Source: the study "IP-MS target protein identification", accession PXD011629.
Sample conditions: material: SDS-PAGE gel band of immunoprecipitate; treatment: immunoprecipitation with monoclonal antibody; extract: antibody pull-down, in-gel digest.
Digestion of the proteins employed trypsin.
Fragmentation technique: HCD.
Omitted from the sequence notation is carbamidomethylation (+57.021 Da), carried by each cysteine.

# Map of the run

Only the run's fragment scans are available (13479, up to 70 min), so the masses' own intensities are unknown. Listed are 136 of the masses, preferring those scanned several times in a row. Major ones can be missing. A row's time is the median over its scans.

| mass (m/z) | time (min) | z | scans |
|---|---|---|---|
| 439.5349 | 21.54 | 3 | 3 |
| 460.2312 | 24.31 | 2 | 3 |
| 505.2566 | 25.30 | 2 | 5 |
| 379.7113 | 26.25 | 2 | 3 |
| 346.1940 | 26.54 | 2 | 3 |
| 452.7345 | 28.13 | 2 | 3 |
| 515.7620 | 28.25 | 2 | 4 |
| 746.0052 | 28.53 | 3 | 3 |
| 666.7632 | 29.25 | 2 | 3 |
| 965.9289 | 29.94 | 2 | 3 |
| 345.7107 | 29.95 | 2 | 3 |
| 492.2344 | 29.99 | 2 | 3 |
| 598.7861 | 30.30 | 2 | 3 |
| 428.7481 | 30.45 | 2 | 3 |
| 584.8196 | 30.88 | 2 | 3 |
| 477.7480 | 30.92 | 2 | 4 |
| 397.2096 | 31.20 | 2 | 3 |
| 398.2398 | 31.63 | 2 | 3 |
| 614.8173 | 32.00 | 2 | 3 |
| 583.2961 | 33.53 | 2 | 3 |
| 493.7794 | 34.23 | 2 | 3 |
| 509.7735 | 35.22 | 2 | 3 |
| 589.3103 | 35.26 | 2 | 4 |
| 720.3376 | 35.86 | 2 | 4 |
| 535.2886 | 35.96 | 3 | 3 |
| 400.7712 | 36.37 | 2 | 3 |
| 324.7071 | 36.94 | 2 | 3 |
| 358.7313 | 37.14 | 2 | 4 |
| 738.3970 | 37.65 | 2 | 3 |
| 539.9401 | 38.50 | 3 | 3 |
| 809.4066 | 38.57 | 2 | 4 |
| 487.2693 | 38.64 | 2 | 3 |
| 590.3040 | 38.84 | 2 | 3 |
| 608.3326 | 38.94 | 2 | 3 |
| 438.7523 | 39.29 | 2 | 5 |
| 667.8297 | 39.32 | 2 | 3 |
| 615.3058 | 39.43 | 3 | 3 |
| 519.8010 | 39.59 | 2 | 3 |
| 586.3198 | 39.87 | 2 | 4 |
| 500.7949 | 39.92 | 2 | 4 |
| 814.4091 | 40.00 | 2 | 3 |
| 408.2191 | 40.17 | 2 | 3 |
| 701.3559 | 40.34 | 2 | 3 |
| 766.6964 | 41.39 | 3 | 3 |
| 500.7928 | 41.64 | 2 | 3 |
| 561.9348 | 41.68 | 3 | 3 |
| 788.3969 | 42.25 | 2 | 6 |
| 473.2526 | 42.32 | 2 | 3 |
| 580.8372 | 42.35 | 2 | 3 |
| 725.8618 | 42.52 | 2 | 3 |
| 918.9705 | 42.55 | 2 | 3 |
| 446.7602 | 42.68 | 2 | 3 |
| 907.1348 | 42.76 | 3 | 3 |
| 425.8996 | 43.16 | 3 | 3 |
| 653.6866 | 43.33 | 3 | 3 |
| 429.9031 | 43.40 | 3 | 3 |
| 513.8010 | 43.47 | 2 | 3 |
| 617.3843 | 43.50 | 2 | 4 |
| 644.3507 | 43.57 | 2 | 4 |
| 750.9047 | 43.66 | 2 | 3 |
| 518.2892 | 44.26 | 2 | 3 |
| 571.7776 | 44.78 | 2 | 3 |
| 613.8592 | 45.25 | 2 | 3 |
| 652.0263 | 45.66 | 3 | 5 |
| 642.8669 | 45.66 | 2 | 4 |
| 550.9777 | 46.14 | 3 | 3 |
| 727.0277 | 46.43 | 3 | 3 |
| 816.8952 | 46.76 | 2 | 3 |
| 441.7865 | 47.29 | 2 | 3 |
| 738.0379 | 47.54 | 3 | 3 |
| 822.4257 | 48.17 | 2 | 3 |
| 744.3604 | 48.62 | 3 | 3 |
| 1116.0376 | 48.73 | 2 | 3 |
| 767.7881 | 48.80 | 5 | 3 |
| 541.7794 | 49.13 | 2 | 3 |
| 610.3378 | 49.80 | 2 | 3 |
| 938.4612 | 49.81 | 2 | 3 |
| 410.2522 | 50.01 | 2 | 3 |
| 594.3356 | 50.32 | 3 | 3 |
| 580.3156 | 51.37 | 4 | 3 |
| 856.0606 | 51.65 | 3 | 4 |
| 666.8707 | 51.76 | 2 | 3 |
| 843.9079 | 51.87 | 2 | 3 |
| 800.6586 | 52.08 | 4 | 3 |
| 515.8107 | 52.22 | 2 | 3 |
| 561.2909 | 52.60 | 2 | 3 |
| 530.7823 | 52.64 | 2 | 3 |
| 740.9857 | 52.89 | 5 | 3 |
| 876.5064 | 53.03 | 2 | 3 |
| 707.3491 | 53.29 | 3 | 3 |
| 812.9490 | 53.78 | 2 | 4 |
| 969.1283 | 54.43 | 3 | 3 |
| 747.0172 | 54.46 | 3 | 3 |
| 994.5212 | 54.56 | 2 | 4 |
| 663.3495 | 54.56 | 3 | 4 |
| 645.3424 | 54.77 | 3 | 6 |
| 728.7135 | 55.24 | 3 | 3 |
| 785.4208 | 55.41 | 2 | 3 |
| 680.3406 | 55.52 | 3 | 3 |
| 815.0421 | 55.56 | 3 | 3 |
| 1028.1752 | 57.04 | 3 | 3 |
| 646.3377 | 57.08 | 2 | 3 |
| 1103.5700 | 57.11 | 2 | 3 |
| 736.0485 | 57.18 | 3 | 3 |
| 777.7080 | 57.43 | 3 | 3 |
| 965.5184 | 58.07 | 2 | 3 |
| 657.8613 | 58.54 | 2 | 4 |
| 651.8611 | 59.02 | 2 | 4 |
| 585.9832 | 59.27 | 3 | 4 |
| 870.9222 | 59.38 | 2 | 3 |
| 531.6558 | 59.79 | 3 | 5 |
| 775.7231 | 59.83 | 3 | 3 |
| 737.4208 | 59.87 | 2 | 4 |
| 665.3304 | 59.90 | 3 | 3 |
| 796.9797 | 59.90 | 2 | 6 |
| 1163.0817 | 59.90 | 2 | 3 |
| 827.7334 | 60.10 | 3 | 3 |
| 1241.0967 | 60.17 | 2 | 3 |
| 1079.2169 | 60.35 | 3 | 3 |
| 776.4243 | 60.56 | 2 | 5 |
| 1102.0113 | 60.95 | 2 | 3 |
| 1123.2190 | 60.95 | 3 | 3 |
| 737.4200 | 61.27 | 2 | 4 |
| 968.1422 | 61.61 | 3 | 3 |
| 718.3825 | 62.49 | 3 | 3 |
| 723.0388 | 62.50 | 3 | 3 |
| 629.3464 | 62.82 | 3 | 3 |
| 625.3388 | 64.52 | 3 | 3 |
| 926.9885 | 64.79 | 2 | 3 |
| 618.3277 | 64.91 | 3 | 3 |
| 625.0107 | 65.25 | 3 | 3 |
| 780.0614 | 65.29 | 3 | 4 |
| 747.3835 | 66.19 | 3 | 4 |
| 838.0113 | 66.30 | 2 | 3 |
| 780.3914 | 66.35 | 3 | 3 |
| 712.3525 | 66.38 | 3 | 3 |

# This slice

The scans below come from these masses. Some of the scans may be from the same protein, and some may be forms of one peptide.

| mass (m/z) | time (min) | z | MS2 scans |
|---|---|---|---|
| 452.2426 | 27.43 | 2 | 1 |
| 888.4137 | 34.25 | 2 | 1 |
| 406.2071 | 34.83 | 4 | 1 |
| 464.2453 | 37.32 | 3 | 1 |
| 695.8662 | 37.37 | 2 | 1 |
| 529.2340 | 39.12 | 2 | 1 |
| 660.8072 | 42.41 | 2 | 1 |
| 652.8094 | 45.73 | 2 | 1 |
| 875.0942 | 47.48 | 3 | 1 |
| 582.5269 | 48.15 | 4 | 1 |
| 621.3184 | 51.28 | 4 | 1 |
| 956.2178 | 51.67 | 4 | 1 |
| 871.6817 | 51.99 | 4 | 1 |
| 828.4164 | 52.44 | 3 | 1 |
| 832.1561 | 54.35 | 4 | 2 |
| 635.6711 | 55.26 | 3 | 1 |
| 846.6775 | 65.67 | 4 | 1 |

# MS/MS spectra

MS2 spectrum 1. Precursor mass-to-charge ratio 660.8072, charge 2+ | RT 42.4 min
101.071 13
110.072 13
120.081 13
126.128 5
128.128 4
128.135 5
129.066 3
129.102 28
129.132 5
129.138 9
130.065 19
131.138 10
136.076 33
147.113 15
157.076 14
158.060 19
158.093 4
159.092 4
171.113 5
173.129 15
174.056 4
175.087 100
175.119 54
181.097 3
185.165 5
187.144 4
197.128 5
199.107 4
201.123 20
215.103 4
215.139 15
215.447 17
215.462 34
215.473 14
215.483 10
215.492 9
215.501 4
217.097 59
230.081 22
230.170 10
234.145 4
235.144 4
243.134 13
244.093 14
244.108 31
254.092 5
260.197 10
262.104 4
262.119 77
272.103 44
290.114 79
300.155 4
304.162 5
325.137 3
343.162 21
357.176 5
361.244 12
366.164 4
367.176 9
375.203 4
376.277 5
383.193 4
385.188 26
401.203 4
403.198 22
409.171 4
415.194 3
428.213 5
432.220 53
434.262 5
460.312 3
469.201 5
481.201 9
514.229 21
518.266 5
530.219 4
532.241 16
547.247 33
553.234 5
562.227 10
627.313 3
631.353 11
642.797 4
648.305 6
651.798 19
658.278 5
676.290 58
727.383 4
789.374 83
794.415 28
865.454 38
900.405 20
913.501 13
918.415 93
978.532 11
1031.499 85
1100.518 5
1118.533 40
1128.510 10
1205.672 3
Identified fragments:
175.119	y1
304.162	y2
432.220	y3
547.247	y4
676.290	y5
789.374	y6
918.415	y7
1031.499	y8
1118.533	y9
290.114	b2
403.198	b3
532.241	b4
158.093	y1-NH3
415.194	y3-NH3
530.219	y4-NH3
658.278	y5-H2O
900.405	y7-H2O
1100.518	y9-H2O
272.103	b2-H2O
385.188	b3-H2O
514.229	b4-H2O
627.313	b5-H2O
175.087	a1
262.119	a2
375.203	a3
651.798	precursor-H2O++
173.129	internal SL-CO
201.123	internal SL
215.139	internal LE-CO
243.134	internal LE
244.093	internal DQ
101.071	Imm-Q
159.092	Imm-W
Leading candidate: W(+15.99)SLELEDQER
Chance of being right: 0.90
Source protein: Nuclear pore glycoprotein p62 (NUP62, P37198, Homo sapiens)

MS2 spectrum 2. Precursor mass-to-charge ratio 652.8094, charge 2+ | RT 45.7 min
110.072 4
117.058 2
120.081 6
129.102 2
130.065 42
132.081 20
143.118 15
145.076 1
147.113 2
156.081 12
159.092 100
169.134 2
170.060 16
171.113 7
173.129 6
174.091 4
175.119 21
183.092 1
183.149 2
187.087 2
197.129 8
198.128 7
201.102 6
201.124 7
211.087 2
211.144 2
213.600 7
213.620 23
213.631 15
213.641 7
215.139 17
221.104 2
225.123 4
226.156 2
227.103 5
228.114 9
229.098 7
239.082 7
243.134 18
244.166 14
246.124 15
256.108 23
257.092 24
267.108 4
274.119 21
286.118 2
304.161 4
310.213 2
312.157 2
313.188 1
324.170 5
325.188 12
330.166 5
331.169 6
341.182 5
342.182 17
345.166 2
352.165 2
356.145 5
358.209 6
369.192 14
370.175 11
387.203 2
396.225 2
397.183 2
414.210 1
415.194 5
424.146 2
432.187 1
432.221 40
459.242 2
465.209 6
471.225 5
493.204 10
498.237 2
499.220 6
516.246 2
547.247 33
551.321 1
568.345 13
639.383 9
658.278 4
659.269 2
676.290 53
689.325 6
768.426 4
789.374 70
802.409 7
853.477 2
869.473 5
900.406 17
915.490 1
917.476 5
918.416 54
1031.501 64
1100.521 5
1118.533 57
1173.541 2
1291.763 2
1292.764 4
Compared with scan 1, this peptide measures about 16.00 Da lighter. Recurring here: that scan's y2, y3, y4, y5, y6, y7, y8 and y9. Moved by the same mass: scan 1's b2 to 274.119, b3 to 387.203, b4 to 516.246.
Identified fragments:
175.119	y1
304.161	y2
432.221	y3
547.247	y4
676.290	y5
789.374	y6
918.416	y7
1031.501	y8
1118.533	y9
274.119	b2
387.203	b3
516.246	b4
414.210	y3-H2O
415.194	y3-NH3
658.278	y5-H2O
659.269	y5-NH3
900.406	y7-H2O
1100.521	y9-H2O
256.108	b2-H2O
369.192	b3-H2O
498.237	b4-H2O
246.124	a2
173.129	internal SL-CO
201.124	internal SL
215.139	internal LE-CO
225.123	internal LE-H2O
243.134	internal LE
312.157	internal SLE-H2O
330.166	internal SLE
159.092	Imm-W
Leading candidate: WSLELEDQER
Chance of being right: 0.99
Source protein: Nuclear pore glycoprotein p62 (NUP62, P37198, Homo sapiens)
Likely also present: VAPEEHPVLLTEAPLNPK, charge 3, m/z 652.03; its peaks: y1 147.113, b2 171.113, y2 244.166, y3 358.209, y5 568.345, y6 639.383, y7 768.426, y8 869.473, y12 1291.763

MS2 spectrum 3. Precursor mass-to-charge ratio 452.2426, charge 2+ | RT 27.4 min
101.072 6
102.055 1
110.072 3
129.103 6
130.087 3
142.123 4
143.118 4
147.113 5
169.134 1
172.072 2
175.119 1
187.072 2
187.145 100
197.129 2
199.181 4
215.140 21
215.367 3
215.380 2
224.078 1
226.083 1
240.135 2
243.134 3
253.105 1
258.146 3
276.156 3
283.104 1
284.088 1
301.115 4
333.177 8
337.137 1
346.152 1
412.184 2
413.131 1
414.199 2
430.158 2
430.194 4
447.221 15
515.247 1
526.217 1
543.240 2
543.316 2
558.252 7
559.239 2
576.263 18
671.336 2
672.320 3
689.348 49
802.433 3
Identified fragments:
147.113	y1
276.156	y2
333.177	y3
447.221	y4
576.263	y5
689.348	y6
802.433	y7
215.140	b2
129.103	y1-H2O
130.087	y1-NH3
258.146	y2-H2O
430.194	y4-NH3
558.252	y5-H2O
559.239	y5-NH3
671.336	y6-H2O
672.320	y6-NH3
197.129	b2-H2O
187.145	a2
172.072	internal NG
187.072	internal GE
243.134	internal IE
283.104	internal ENG-H2O
301.115	internal ENG
414.199	internal IENG
430.158	internal ENGE
102.055	Imm-E
Leading candidate: TLIENGEK
Chance of being right: 0.99
Source protein: Nuclear pore glycoprotein p62 (NUP62, P37198, Homo sapiens)

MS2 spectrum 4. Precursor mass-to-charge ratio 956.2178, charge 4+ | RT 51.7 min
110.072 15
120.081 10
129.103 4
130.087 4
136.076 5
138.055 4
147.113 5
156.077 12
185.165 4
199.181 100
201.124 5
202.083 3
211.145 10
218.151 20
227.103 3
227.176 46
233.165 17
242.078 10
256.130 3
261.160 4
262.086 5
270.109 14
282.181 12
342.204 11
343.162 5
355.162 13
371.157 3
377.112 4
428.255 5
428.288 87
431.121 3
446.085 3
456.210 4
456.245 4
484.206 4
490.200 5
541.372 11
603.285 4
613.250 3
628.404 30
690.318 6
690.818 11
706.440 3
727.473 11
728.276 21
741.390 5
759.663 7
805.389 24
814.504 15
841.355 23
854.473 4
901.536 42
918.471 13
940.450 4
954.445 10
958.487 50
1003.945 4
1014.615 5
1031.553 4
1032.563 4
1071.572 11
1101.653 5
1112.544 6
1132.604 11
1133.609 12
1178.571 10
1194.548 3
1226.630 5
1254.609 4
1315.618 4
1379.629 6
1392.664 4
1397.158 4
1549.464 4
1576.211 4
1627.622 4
Identified fragments:
147.113	y1
218.151	y2
428.288	y4
541.372	y5
628.404	y6
727.473	y7
814.504	y8
901.536	y9
1014.615	y10
1101.653	y11
227.176	b2
342.204	b3
456.245	b4
603.285	b5
129.103	y1-H2O
130.087	y1-NH3
201.124	y2-NH3
199.181	a2
202.083	internal NS
211.145	internal LP
262.086	internal NM(+15.99)
282.181	internal PLA
343.162	internal LDN
377.112	internal DNM(+15.99)
456.210	internal PTEQ
490.200	internal LDNM(+15.99)
110.072	Imm-H
120.081	Imm-F
Leading candidate: LLDNM(+15.99)AEFFRPTEQDLQHGNSM(+15.99)NSLSSVSLPLAK
Chance of being right: 0.90
Source protein: Peroxisomal biogenesis factor 3 (PEX3, P56589, Homo sapiens)

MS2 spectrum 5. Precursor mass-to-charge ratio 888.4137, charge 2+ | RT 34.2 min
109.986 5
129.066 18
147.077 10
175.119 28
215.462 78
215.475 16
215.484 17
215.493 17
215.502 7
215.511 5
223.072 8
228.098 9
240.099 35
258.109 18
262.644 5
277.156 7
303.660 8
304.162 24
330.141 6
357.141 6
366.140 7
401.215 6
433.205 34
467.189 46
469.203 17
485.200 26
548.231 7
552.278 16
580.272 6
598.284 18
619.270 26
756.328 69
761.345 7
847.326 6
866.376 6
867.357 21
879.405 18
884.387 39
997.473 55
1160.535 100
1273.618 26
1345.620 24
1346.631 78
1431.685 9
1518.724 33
Identified fragments:
175.119	y1
304.162	y2
433.205	y3
548.231	y4
619.270	y5
756.328	y6
884.387	y7
997.473	y8
1160.535	y9
1273.618	y10
1431.685	y12
1518.724	y13
258.109	b2
866.376	y7-H2O
867.357	y7-NH3
240.099	b2-H2O
485.200	b5-H2O
598.284	b6-H2O
761.345	b7-H2O
879.405	precursor-H2O++
277.156	internal IY
Leading candidate: EQSGTIYLQHADEER
Chance of being right: 0.99
Source protein: Nuclear pore glycoprotein p62 (NUP62, P37198, Homo sapiens)

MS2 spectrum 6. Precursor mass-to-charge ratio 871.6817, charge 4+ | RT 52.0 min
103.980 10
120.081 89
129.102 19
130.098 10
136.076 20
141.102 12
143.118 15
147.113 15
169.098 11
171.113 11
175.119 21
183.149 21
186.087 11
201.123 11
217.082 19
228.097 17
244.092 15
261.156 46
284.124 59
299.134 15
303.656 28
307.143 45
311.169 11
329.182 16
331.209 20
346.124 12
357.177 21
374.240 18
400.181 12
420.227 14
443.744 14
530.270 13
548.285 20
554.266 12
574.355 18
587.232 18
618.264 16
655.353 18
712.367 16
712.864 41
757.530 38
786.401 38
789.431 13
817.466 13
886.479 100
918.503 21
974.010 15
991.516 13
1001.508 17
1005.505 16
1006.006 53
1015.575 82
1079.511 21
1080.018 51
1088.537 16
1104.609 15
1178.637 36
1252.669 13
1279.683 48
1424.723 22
Identified fragments:
147.113	y1
307.143	y2
420.227	y3
548.285	y4
789.431	y6
886.479	y7
443.744	y7++
1001.508	y8
1088.537	y9
618.264	b5
1005.505	b18++
129.102	y1-H2O
554.266	b5-CH4SO
284.124	internal PAD
311.169	internal LNT-H2O
329.182	internal LNT
357.177	internal QDL
587.232	internal PADTSD
1006.006	b18++ isotope
Leading candidate: RM(+15.99)AQDLKDIIEHLNTSGAPADTSDPLQQICK with an M+2 precursor
Chance of being right: 0.85
Also possible: other 0.15
Source protein: Nuclear pore glycoprotein p62 (NUP62, P37198, Homo sapiens)

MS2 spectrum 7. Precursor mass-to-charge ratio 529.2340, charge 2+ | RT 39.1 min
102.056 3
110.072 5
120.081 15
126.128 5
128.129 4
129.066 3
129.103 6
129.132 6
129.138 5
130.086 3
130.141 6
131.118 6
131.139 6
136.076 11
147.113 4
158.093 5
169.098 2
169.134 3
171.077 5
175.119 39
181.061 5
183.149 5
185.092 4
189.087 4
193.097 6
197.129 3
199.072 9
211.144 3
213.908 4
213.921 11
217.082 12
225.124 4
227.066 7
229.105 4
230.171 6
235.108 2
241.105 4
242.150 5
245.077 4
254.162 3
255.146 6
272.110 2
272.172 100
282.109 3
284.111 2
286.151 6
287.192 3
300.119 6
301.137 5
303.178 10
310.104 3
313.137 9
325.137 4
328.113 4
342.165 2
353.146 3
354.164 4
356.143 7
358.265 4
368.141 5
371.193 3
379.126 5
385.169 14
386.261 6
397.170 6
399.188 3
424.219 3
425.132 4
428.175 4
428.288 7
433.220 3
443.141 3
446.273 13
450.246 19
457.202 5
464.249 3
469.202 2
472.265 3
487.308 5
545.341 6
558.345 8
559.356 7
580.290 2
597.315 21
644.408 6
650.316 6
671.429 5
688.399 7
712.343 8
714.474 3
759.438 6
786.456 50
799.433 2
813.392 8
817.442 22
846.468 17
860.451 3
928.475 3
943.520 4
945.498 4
Identified fragments:
175.119	y1
303.178	y2
450.246	y3
597.315	y4
712.343	y5
813.392	y6
245.077	b2
158.093	y1-NH3
286.151	y2-NH3
433.220	y3-NH3
580.290	y4-NH3
227.066	b2-H2O
328.113	b3-H2O
443.141	b4-H2O
102.056	a1
217.082	a2
120.081	Imm-F
Leading candidate: EDTDFFQR
Chance of being right: 0.99
Source protein: Complex I intermediate-associated protein 30, mitochondrial (NDUFAF1, Q9Y375, Homo sapiens)
Likely also present: LPSDVVTAVR, charge 2, m/z 528.81; its peaks: b2 211.144, y4 446.273, y5 545.341, y6 644.408, y7 759.438, y8 846.468, y9 943.520

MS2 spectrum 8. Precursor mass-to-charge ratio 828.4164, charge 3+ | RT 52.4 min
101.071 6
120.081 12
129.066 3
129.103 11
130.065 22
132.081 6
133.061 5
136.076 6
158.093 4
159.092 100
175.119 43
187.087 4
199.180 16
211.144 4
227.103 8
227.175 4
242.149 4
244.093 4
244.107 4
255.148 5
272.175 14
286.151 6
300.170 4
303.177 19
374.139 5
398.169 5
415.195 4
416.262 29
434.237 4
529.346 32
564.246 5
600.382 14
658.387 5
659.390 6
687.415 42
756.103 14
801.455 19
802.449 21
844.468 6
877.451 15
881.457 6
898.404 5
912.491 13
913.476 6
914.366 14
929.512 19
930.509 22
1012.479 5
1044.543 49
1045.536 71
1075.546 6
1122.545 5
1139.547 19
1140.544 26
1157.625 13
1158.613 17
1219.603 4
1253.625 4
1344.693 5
Identified fragments:
175.119	y1
303.177	y2
416.262	y3
529.346	y4
600.382	y5
687.415	y6
802.449	y7
930.509	y8
1045.536	y9
1158.613	y10
1344.693	y11
227.175	b2
898.404	b8
1139.547	b10
158.093	y1-NH3
286.151	y2-NH3
912.491	y8-H2O
913.476	y8-NH3
199.180	a2
242.149	internal LQ
244.093	internal DQ
272.175	internal WI-CO
300.170	internal WI
415.195	internal WID
101.071	Imm-Q
159.092	Imm-W
1140.544	b10 isotope
Leading candidate: ILNAHM(+15.99)DSLQWIDQN(+0.98)SALLQR
Chance of being right: 0.80
Also possible: ILNAHM(+15.99)DSLQWIDQ(+0.98)NSALLQR 0.05; ILN(+0.98)AHM(+15.99)DSLQWIDQNSALLQR 0.05
Positional isomers that this scan does not fully resolve.
Source protein: Nuclear pore glycoprotein p62 (NUP62, P37198, Homo sapiens)

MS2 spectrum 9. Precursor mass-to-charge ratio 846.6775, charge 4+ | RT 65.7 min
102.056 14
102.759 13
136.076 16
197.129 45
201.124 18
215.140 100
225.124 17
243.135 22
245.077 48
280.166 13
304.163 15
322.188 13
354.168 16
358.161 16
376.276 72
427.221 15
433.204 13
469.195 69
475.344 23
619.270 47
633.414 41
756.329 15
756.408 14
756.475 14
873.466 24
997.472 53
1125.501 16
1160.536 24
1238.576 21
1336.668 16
Relative to scan 5, the neutral mass is about 1607.87 Da heavier. The peaks in common include scan 5's y2, y3, y5, y6, y8 and y9.
Identified fragments:
304.163	y2
433.204	y3
619.270	y5
756.329	y6
997.472	y8
1160.536	y9
243.135	b2
225.124	b2-H2O
354.168	b3-H2O
469.195	b4-H2O
102.056	a1
215.140	a2
201.124	internal LS
245.077	internal ED
358.161	internal LED
427.221	internal SPLE
136.076	Imm-Y
Leading candidate: ELEDLLSPLEELVKEQSGTIYLQHADEER
Chance of being right: 0.90
Source protein: Nuclear pore glycoprotein p62 (NUP62, P37198, Homo sapiens)

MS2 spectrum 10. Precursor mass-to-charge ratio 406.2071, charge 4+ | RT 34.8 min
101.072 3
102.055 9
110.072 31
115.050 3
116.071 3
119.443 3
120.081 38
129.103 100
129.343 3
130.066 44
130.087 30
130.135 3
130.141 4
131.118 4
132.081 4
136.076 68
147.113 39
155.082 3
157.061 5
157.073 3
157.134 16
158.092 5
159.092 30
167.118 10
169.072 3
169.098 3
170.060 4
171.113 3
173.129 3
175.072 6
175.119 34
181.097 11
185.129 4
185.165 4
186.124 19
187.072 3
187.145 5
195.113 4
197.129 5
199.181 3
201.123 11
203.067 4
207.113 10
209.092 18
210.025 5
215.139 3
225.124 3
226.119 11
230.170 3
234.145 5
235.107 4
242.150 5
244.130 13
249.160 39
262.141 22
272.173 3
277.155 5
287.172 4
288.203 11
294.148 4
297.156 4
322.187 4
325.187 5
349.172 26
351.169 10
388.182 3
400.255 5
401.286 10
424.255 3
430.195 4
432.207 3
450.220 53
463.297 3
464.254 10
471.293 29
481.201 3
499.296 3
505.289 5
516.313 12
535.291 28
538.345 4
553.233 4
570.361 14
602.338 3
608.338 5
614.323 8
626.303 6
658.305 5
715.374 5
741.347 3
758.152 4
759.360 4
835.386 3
Identified fragments:
147.113	y1
262.141	y2
349.172	y3
450.220	y4
186.124	b2
430.195	b4
658.305	b6
129.103	y1-H2O
130.087	y1-NH3
244.130	y2-H2O
432.207	y4-H2O
169.098	b2-NH3
297.156	b3-H2O
287.172	a3
102.055	Imm-E
159.092	Imm-W
Leading candidate: GKEDLDKWTVTSDK
Chance of being right: 0.99
Source protein: Complex I intermediate-associated protein 30, mitochondrial (NDUFAF1, Q9Y375, Homo sapiens)

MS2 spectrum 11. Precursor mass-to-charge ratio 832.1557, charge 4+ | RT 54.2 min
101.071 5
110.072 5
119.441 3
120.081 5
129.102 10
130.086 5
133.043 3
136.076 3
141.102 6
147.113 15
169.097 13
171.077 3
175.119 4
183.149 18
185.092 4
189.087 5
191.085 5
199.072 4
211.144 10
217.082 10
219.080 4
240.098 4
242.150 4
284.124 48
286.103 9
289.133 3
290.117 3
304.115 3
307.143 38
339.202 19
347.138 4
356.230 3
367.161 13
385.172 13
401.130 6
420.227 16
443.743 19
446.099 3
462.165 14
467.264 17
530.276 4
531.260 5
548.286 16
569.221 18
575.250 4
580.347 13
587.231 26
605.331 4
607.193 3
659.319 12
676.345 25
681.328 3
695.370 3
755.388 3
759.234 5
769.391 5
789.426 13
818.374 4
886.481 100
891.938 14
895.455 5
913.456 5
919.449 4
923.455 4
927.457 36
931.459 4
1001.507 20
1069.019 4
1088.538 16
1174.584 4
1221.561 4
Identified fragments:
147.113	y1
307.143	y2
420.227	y3
548.286	y4
676.345	y5
789.426	y6
886.481	y7
443.743	y7++
1001.507	y8
1088.538	y9
219.080	b2
347.138	b3
462.165	b4
575.250	b5
818.374	b7
931.459	b8
769.391	b13++
891.938	b16++
927.457	b17++
1069.019	b20++
129.102	y1-H2O
130.086	y1-NH3
289.133	y2-H2O
290.117	y2-NH3
530.276	y4-H2O
531.260	y4-NH3
659.319	y5-NH3
191.085	a2
141.102	internal AP-CO
169.097	internal AP
171.077	internal TS-H2O
183.149	internal PL-CO
189.087	internal TS
199.072	internal DT-H2O
211.144	internal PL
217.082	internal DT
242.150	internal LQ
284.124	internal PAD
286.103	internal DTS-H2O
304.115	internal DTS
339.202	internal PLQ
385.172	internal PADT
467.264	internal PLQQ
580.347	internal PLQQI
587.231	internal PADTSD
101.071	Imm-Q
110.072	Imm-H
133.043	Imm-C(cam)
Leading candidate: M(+15.99)AQDLKDIIEHLNTSGAPADTSDPLQQICK
Chance of being right: 0.99
Source protein: Nuclear pore glycoprotein p62 (NUP62, P37198, Homo sapiens)

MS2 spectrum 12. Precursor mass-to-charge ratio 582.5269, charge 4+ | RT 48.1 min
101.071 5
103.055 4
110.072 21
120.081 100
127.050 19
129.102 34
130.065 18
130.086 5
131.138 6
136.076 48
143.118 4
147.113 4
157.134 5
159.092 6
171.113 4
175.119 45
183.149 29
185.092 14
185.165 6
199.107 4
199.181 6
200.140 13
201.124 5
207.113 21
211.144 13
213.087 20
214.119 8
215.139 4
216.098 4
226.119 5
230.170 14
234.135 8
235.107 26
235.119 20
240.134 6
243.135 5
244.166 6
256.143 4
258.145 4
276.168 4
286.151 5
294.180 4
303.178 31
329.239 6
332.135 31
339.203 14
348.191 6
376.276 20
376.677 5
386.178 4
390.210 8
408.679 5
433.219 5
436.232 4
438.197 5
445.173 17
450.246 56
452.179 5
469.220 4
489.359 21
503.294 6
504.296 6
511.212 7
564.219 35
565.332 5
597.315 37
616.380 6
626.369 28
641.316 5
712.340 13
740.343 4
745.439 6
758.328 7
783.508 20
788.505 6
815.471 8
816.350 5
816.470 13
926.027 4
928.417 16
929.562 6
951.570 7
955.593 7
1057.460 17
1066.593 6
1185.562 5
Against scan 7, the neutral mass is about 1269.63 Da heavier. The peaks in common include that scan's y1, y2, y3, y4 and y5.
Identified fragments:
175.119	y1
303.178	y2
450.246	y3
597.315	y4
712.340	y5
928.417	y7
1057.460	y8
1185.562	y9
386.178	b4
816.350	b7
408.679	b7++
286.151	y2-NH3
433.219	y3-NH3
641.316	y10-NH3++
101.071	Imm-Q
120.081	Imm-F
159.092	Imm-W
Leading candidate: GDGRPWM(+15.99)VNIKEDTDFFQR
Chance of being right: 0.99
Source protein: Complex I intermediate-associated protein 30, mitochondrial (NDUFAF1, Q9Y375, Homo sapiens)

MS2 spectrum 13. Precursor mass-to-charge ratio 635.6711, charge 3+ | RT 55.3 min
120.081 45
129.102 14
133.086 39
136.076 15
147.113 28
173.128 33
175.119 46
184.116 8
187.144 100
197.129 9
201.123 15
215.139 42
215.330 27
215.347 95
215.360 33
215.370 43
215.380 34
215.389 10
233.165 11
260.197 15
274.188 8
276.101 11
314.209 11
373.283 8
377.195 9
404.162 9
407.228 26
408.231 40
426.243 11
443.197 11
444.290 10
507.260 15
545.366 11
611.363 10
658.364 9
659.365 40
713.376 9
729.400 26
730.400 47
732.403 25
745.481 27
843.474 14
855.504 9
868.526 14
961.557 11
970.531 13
Identified fragments:
147.113	y1
260.197	y2
373.283	y3
187.144	y3++
545.366	y5
745.481	y7
961.557	y9
129.102	y1-H2O
443.197	b4-H2O
Leading candidate: EALM(+15.99)QQLNSESLTALLK
Chance of being right: 0.90
Source protein: Peroxisomal biogenesis factor 3 (PEX3, P56589, Homo sapiens)

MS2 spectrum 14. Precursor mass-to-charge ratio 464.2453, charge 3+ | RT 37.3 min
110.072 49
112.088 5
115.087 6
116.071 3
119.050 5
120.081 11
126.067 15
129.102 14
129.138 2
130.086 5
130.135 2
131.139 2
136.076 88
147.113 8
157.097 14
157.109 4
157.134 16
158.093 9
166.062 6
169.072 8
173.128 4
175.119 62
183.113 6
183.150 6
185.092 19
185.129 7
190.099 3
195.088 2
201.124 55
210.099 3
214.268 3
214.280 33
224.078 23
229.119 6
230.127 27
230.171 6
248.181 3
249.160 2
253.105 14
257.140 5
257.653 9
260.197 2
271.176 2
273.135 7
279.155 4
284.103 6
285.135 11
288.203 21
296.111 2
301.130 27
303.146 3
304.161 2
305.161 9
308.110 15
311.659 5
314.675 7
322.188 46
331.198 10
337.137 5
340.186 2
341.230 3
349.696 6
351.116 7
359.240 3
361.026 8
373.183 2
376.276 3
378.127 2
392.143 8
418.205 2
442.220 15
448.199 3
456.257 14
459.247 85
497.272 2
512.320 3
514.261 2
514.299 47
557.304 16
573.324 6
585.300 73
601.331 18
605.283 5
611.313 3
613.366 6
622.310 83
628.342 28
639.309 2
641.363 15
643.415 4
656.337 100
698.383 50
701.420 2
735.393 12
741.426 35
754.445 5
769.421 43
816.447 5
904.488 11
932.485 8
Identified fragments:
175.119	y1
322.188	y2
459.247	y3
230.127	y3++
622.310	y4
311.659	y4++
735.393	y5
185.129	b2
341.230	b3
456.257	b4
585.300	b5
656.337	b6
769.421	b7
932.485	b8
157.109	y1-H2O
158.093	y1-NH3
305.161	y2-NH3
442.220	y3-NH3
605.283	y4-NH3
303.146	y4-NH3++
639.309	b6-NH3
157.134	a2
557.304	a5
628.342	a6
741.426	a7
904.488	a8
257.140	internal HF-CO
273.135	internal YH-CO
285.135	internal HF
301.130	internal YH
448.199	internal YHF
514.261	internal IRDE
110.072	Imm-H
112.088	Imm-R-NH3
120.081	Imm-F
136.076	Imm-Y
Leading candidate: AIRDEAIYHFR
Chance of being right: 0.99
Source protein: Complex I intermediate-associated protein 30, mitochondrial (NDUFAF1, Q9Y375, Homo sapiens)

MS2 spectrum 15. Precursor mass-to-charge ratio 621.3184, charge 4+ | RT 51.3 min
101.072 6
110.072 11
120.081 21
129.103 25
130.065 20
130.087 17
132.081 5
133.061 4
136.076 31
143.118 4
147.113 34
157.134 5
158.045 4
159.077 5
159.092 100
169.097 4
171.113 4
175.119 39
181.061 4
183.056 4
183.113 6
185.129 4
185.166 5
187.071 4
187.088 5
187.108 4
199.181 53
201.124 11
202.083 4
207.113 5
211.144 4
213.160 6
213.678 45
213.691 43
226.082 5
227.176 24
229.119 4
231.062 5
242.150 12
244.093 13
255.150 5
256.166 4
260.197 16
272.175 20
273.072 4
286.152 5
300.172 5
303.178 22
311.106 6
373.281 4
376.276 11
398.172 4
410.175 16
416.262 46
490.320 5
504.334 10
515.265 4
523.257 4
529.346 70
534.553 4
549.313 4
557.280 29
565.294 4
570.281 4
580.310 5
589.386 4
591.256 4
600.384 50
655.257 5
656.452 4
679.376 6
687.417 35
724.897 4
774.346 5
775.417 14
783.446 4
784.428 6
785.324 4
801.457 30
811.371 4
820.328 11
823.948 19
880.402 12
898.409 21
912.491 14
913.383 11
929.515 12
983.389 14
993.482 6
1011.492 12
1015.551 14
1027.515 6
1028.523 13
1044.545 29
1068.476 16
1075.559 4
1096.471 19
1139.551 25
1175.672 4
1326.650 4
Identified fragments:
175.119	y1
303.178	y2
416.262	y3
529.346	y4
600.384	y5
687.417	y6
801.457	y7
929.515	y8
1044.545	y9
227.176	b2
549.313	b5
811.371	b7
898.409	b8
1011.492	b9
1139.551	b10
570.281	b10++
286.152	y2-NH3
783.446	y7-H2O
784.428	y7-NH3
912.491	y8-NH3
1027.515	y9-NH3
880.402	b8-H2O
993.482	b9-H2O
1075.559	b10-CH4SO
199.181	a2
157.134	internal AL-CO
159.077	internal SA
183.113	internal SL-H2O
185.129	internal AL
201.124	internal SL
202.083	internal NS
229.119	internal ID
242.150	internal LQ
244.093	internal DQ
272.175	internal WI-CO
300.172	internal WI
515.265	internal SLQW
101.072	Imm-Q
110.072	Imm-H
159.092	Imm-W
Leading candidate: ILNAHM(+15.99)DSLQWIDQNSALLQR
Chance of being right: 0.99
Source protein: Nuclear pore glycoprotein p62 (NUP62, P37198, Homo sapiens)

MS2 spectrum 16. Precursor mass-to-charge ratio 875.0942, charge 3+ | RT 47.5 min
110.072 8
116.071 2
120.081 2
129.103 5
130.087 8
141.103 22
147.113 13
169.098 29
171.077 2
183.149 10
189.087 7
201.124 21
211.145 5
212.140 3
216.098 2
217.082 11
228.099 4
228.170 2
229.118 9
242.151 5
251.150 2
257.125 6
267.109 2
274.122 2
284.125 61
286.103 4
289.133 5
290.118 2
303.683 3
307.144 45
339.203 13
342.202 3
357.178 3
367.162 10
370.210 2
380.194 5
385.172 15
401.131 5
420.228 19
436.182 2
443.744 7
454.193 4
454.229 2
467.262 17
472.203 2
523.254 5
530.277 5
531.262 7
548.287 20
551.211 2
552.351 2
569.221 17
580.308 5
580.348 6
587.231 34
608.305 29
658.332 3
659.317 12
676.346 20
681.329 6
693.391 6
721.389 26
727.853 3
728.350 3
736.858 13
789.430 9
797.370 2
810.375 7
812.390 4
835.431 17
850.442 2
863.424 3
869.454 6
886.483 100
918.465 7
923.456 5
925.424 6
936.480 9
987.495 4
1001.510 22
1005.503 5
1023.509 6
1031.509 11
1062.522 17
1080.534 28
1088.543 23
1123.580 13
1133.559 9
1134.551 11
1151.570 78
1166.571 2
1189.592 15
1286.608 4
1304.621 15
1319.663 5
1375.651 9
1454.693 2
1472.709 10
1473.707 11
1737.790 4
Relative to scan 11, this peptide measures about 702.33 Da lighter. The peaks in common include scan 11's y3, y4, y5, y6, y7, y7++, y8 and y9.
Identified fragments:
147.113	y1
307.144	y2
420.228	y3
548.287	y4
676.346	y5
789.430	y6
886.483	y7
443.744	y7++
1001.510	y8
1088.543	y9
1189.592	y10
1304.621	y11
1375.651	y12
1472.709	y13
736.858	y13++
229.118	b2
342.202	b3
608.305	b5
721.389	b6
835.431	b7
936.480	b8
1023.509	b9
1080.534	b10
1151.570	b11
1319.663	b13
1737.790	b17
129.103	y1-H2O
130.087	y1-NH3
289.133	y2-H2O
290.118	y2-NH3
530.277	y4-H2O
531.262	y4-NH3
659.317	y5-NH3
869.454	y7-NH3
1286.608	y11-H2O
1454.693	y13-H2O
727.853	y13-H2O++
728.350	y13-NH3++
918.465	b8-H2O
1005.503	b9-H2O
1062.522	b10-H2O
1133.559	b11-H2O
1134.551	b11-NH3
201.124	a2
580.308	a5
693.391	a6
1123.580	a11
141.103	internal AP-CO
169.098	internal AP
171.077	internal TS-H2O
183.149	internal PL-CO
189.087	internal TS
211.145	internal PL
216.098	internal NT
217.082	internal DT
242.151	internal LQ
251.150	internal HL
257.125	internal QQ
267.109	internal EH
274.122	internal IC
284.125	internal PAD
339.203	internal PLQ
370.210	internal LQQ
380.194	internal IEH
385.172	internal PADT
454.229	internal DPLQ
467.262	internal PLQQ
472.203	internal PADTS
580.348	internal PLQQI
587.231	internal PADTSD
110.072	Imm-H
1473.707	y13 isotope
Leading candidate: DIIEHLNTSGAPADTSDPLQQICK
Chance of being right: 0.99
Source protein: Nuclear pore glycoprotein p62 (NUP62, P37198, Homo sapiens)

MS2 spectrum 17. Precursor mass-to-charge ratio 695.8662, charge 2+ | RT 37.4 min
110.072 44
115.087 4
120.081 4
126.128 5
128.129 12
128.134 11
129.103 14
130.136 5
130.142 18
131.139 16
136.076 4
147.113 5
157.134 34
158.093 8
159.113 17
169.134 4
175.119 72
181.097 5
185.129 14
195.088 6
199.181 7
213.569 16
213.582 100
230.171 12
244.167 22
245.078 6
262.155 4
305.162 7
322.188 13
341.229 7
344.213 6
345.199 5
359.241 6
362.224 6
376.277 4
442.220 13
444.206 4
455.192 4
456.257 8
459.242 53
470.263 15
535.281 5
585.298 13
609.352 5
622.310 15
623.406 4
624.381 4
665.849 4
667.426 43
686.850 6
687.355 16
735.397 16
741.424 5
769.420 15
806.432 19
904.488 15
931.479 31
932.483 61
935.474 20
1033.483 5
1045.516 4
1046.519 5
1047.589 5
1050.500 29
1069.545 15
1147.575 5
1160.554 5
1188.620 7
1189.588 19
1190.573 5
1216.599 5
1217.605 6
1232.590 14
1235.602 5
The same neutral mass as scan 14, in a different charge state and at about the same time. Recurring here: scan 14's b5, b7, b8, y1, y2, y3, y4 and y5.
Identified fragments:
175.119	y1
322.188	y2
459.242	y3
622.310	y4
735.397	y5
806.432	y6
935.474	y7
1050.500	y8
185.129	b2
341.229	b3
456.257	b4
585.298	b5
769.420	b7
932.483	b8
1069.545	b9
158.093	y1-NH3
305.162	y2-NH3
442.220	y3-NH3
1033.483	y8-NH3
157.134	a2
741.424	a7
904.488	a8
687.355	precursor-NH3++
245.078	internal DE
110.072	Imm-H
120.081	Imm-F
136.076	Imm-Y
Leading candidate: AIRDEAIYHFR
Chance of being right: 0.99
Source protein: Complex I intermediate-associated protein 30, mitochondrial (NDUFAF1, Q9Y375, Homo sapiens)

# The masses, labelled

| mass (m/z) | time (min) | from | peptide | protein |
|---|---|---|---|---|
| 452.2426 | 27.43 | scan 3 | TLIENGEK | NUP62 |
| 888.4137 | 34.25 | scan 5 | EQSGTIYLQHADEER | NUP62 |
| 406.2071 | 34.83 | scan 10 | GKEDLDKWTVTSDK | NDUFAF1 |
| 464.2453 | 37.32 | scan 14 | AIRDEAIYHFR | NDUFAF1 |
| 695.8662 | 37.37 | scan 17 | AIRDEAIYHFR | NDUFAF1 |
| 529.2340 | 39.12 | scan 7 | EDTDFFQR | NDUFAF1 |
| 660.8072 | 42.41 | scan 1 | W(+15.99)SLELEDQER | NUP62 |
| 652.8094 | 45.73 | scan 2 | WSLELEDQER | NUP62 |
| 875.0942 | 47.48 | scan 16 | DIIEHLNTSGAPADTSDPLQQICK | NUP62 |
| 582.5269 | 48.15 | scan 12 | GDGRPWM(+15.99)VNIKEDTDFFQR | NDUFAF1 |
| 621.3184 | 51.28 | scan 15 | ILNAHM(+15.99)DSLQWIDQNSALLQR | NUP62 |
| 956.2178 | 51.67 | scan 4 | LLDNM(+15.99)AEFFRPTEQDLQHGNSM(+15.99)NSLSSVSLPLAK | PEX3 |
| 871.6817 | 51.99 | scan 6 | RM(+15.99)AQDLKDIIEHLNTSGAPADTSDPLQQICK with an M+2 precursor | NUP62 |
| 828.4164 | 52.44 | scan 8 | ILNAHM(+15.99)DSLQWIDQN(+0.98)SALLQR (site uncertain) | NUP62 |
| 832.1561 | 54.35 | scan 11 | M(+15.99)AQDLKDIIEHLNTSGAPADTSDPLQQICK | NUP62 |
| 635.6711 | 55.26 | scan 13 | EALM(+15.99)QQLNSESLTALLK | PEX3 |
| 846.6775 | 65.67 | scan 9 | ELEDLLSPLEELVKEQSGTIYLQHADEER | NUP62 |

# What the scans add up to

- Scans 1, 2, 3, 5, 6, 8, 9, 11, 15 and 16: 8 peptides of Nuclear pore glycoprotein p62 (NUP62, P37198, Homo sapiens). These scans cover residues 340-349, 364-371, 402-430 and 446-497 of its 522 residues.
- Scans 4 and 13: 2 peptides of Peroxisomal biogenesis factor 3 (PEX3, P56589, Homo sapiens). These scans cover residues 78-94 and 291-324 of its 373 residues.
- Scans 7, 10, 12, 14 and 17: 4 peptides of Complex I intermediate-associated protein 30, mitochondrial (NDUFAF1, Q9Y375, Homo sapiens). These scans cover residues 85-95, 129-142 and 214-232 of its 327 residues.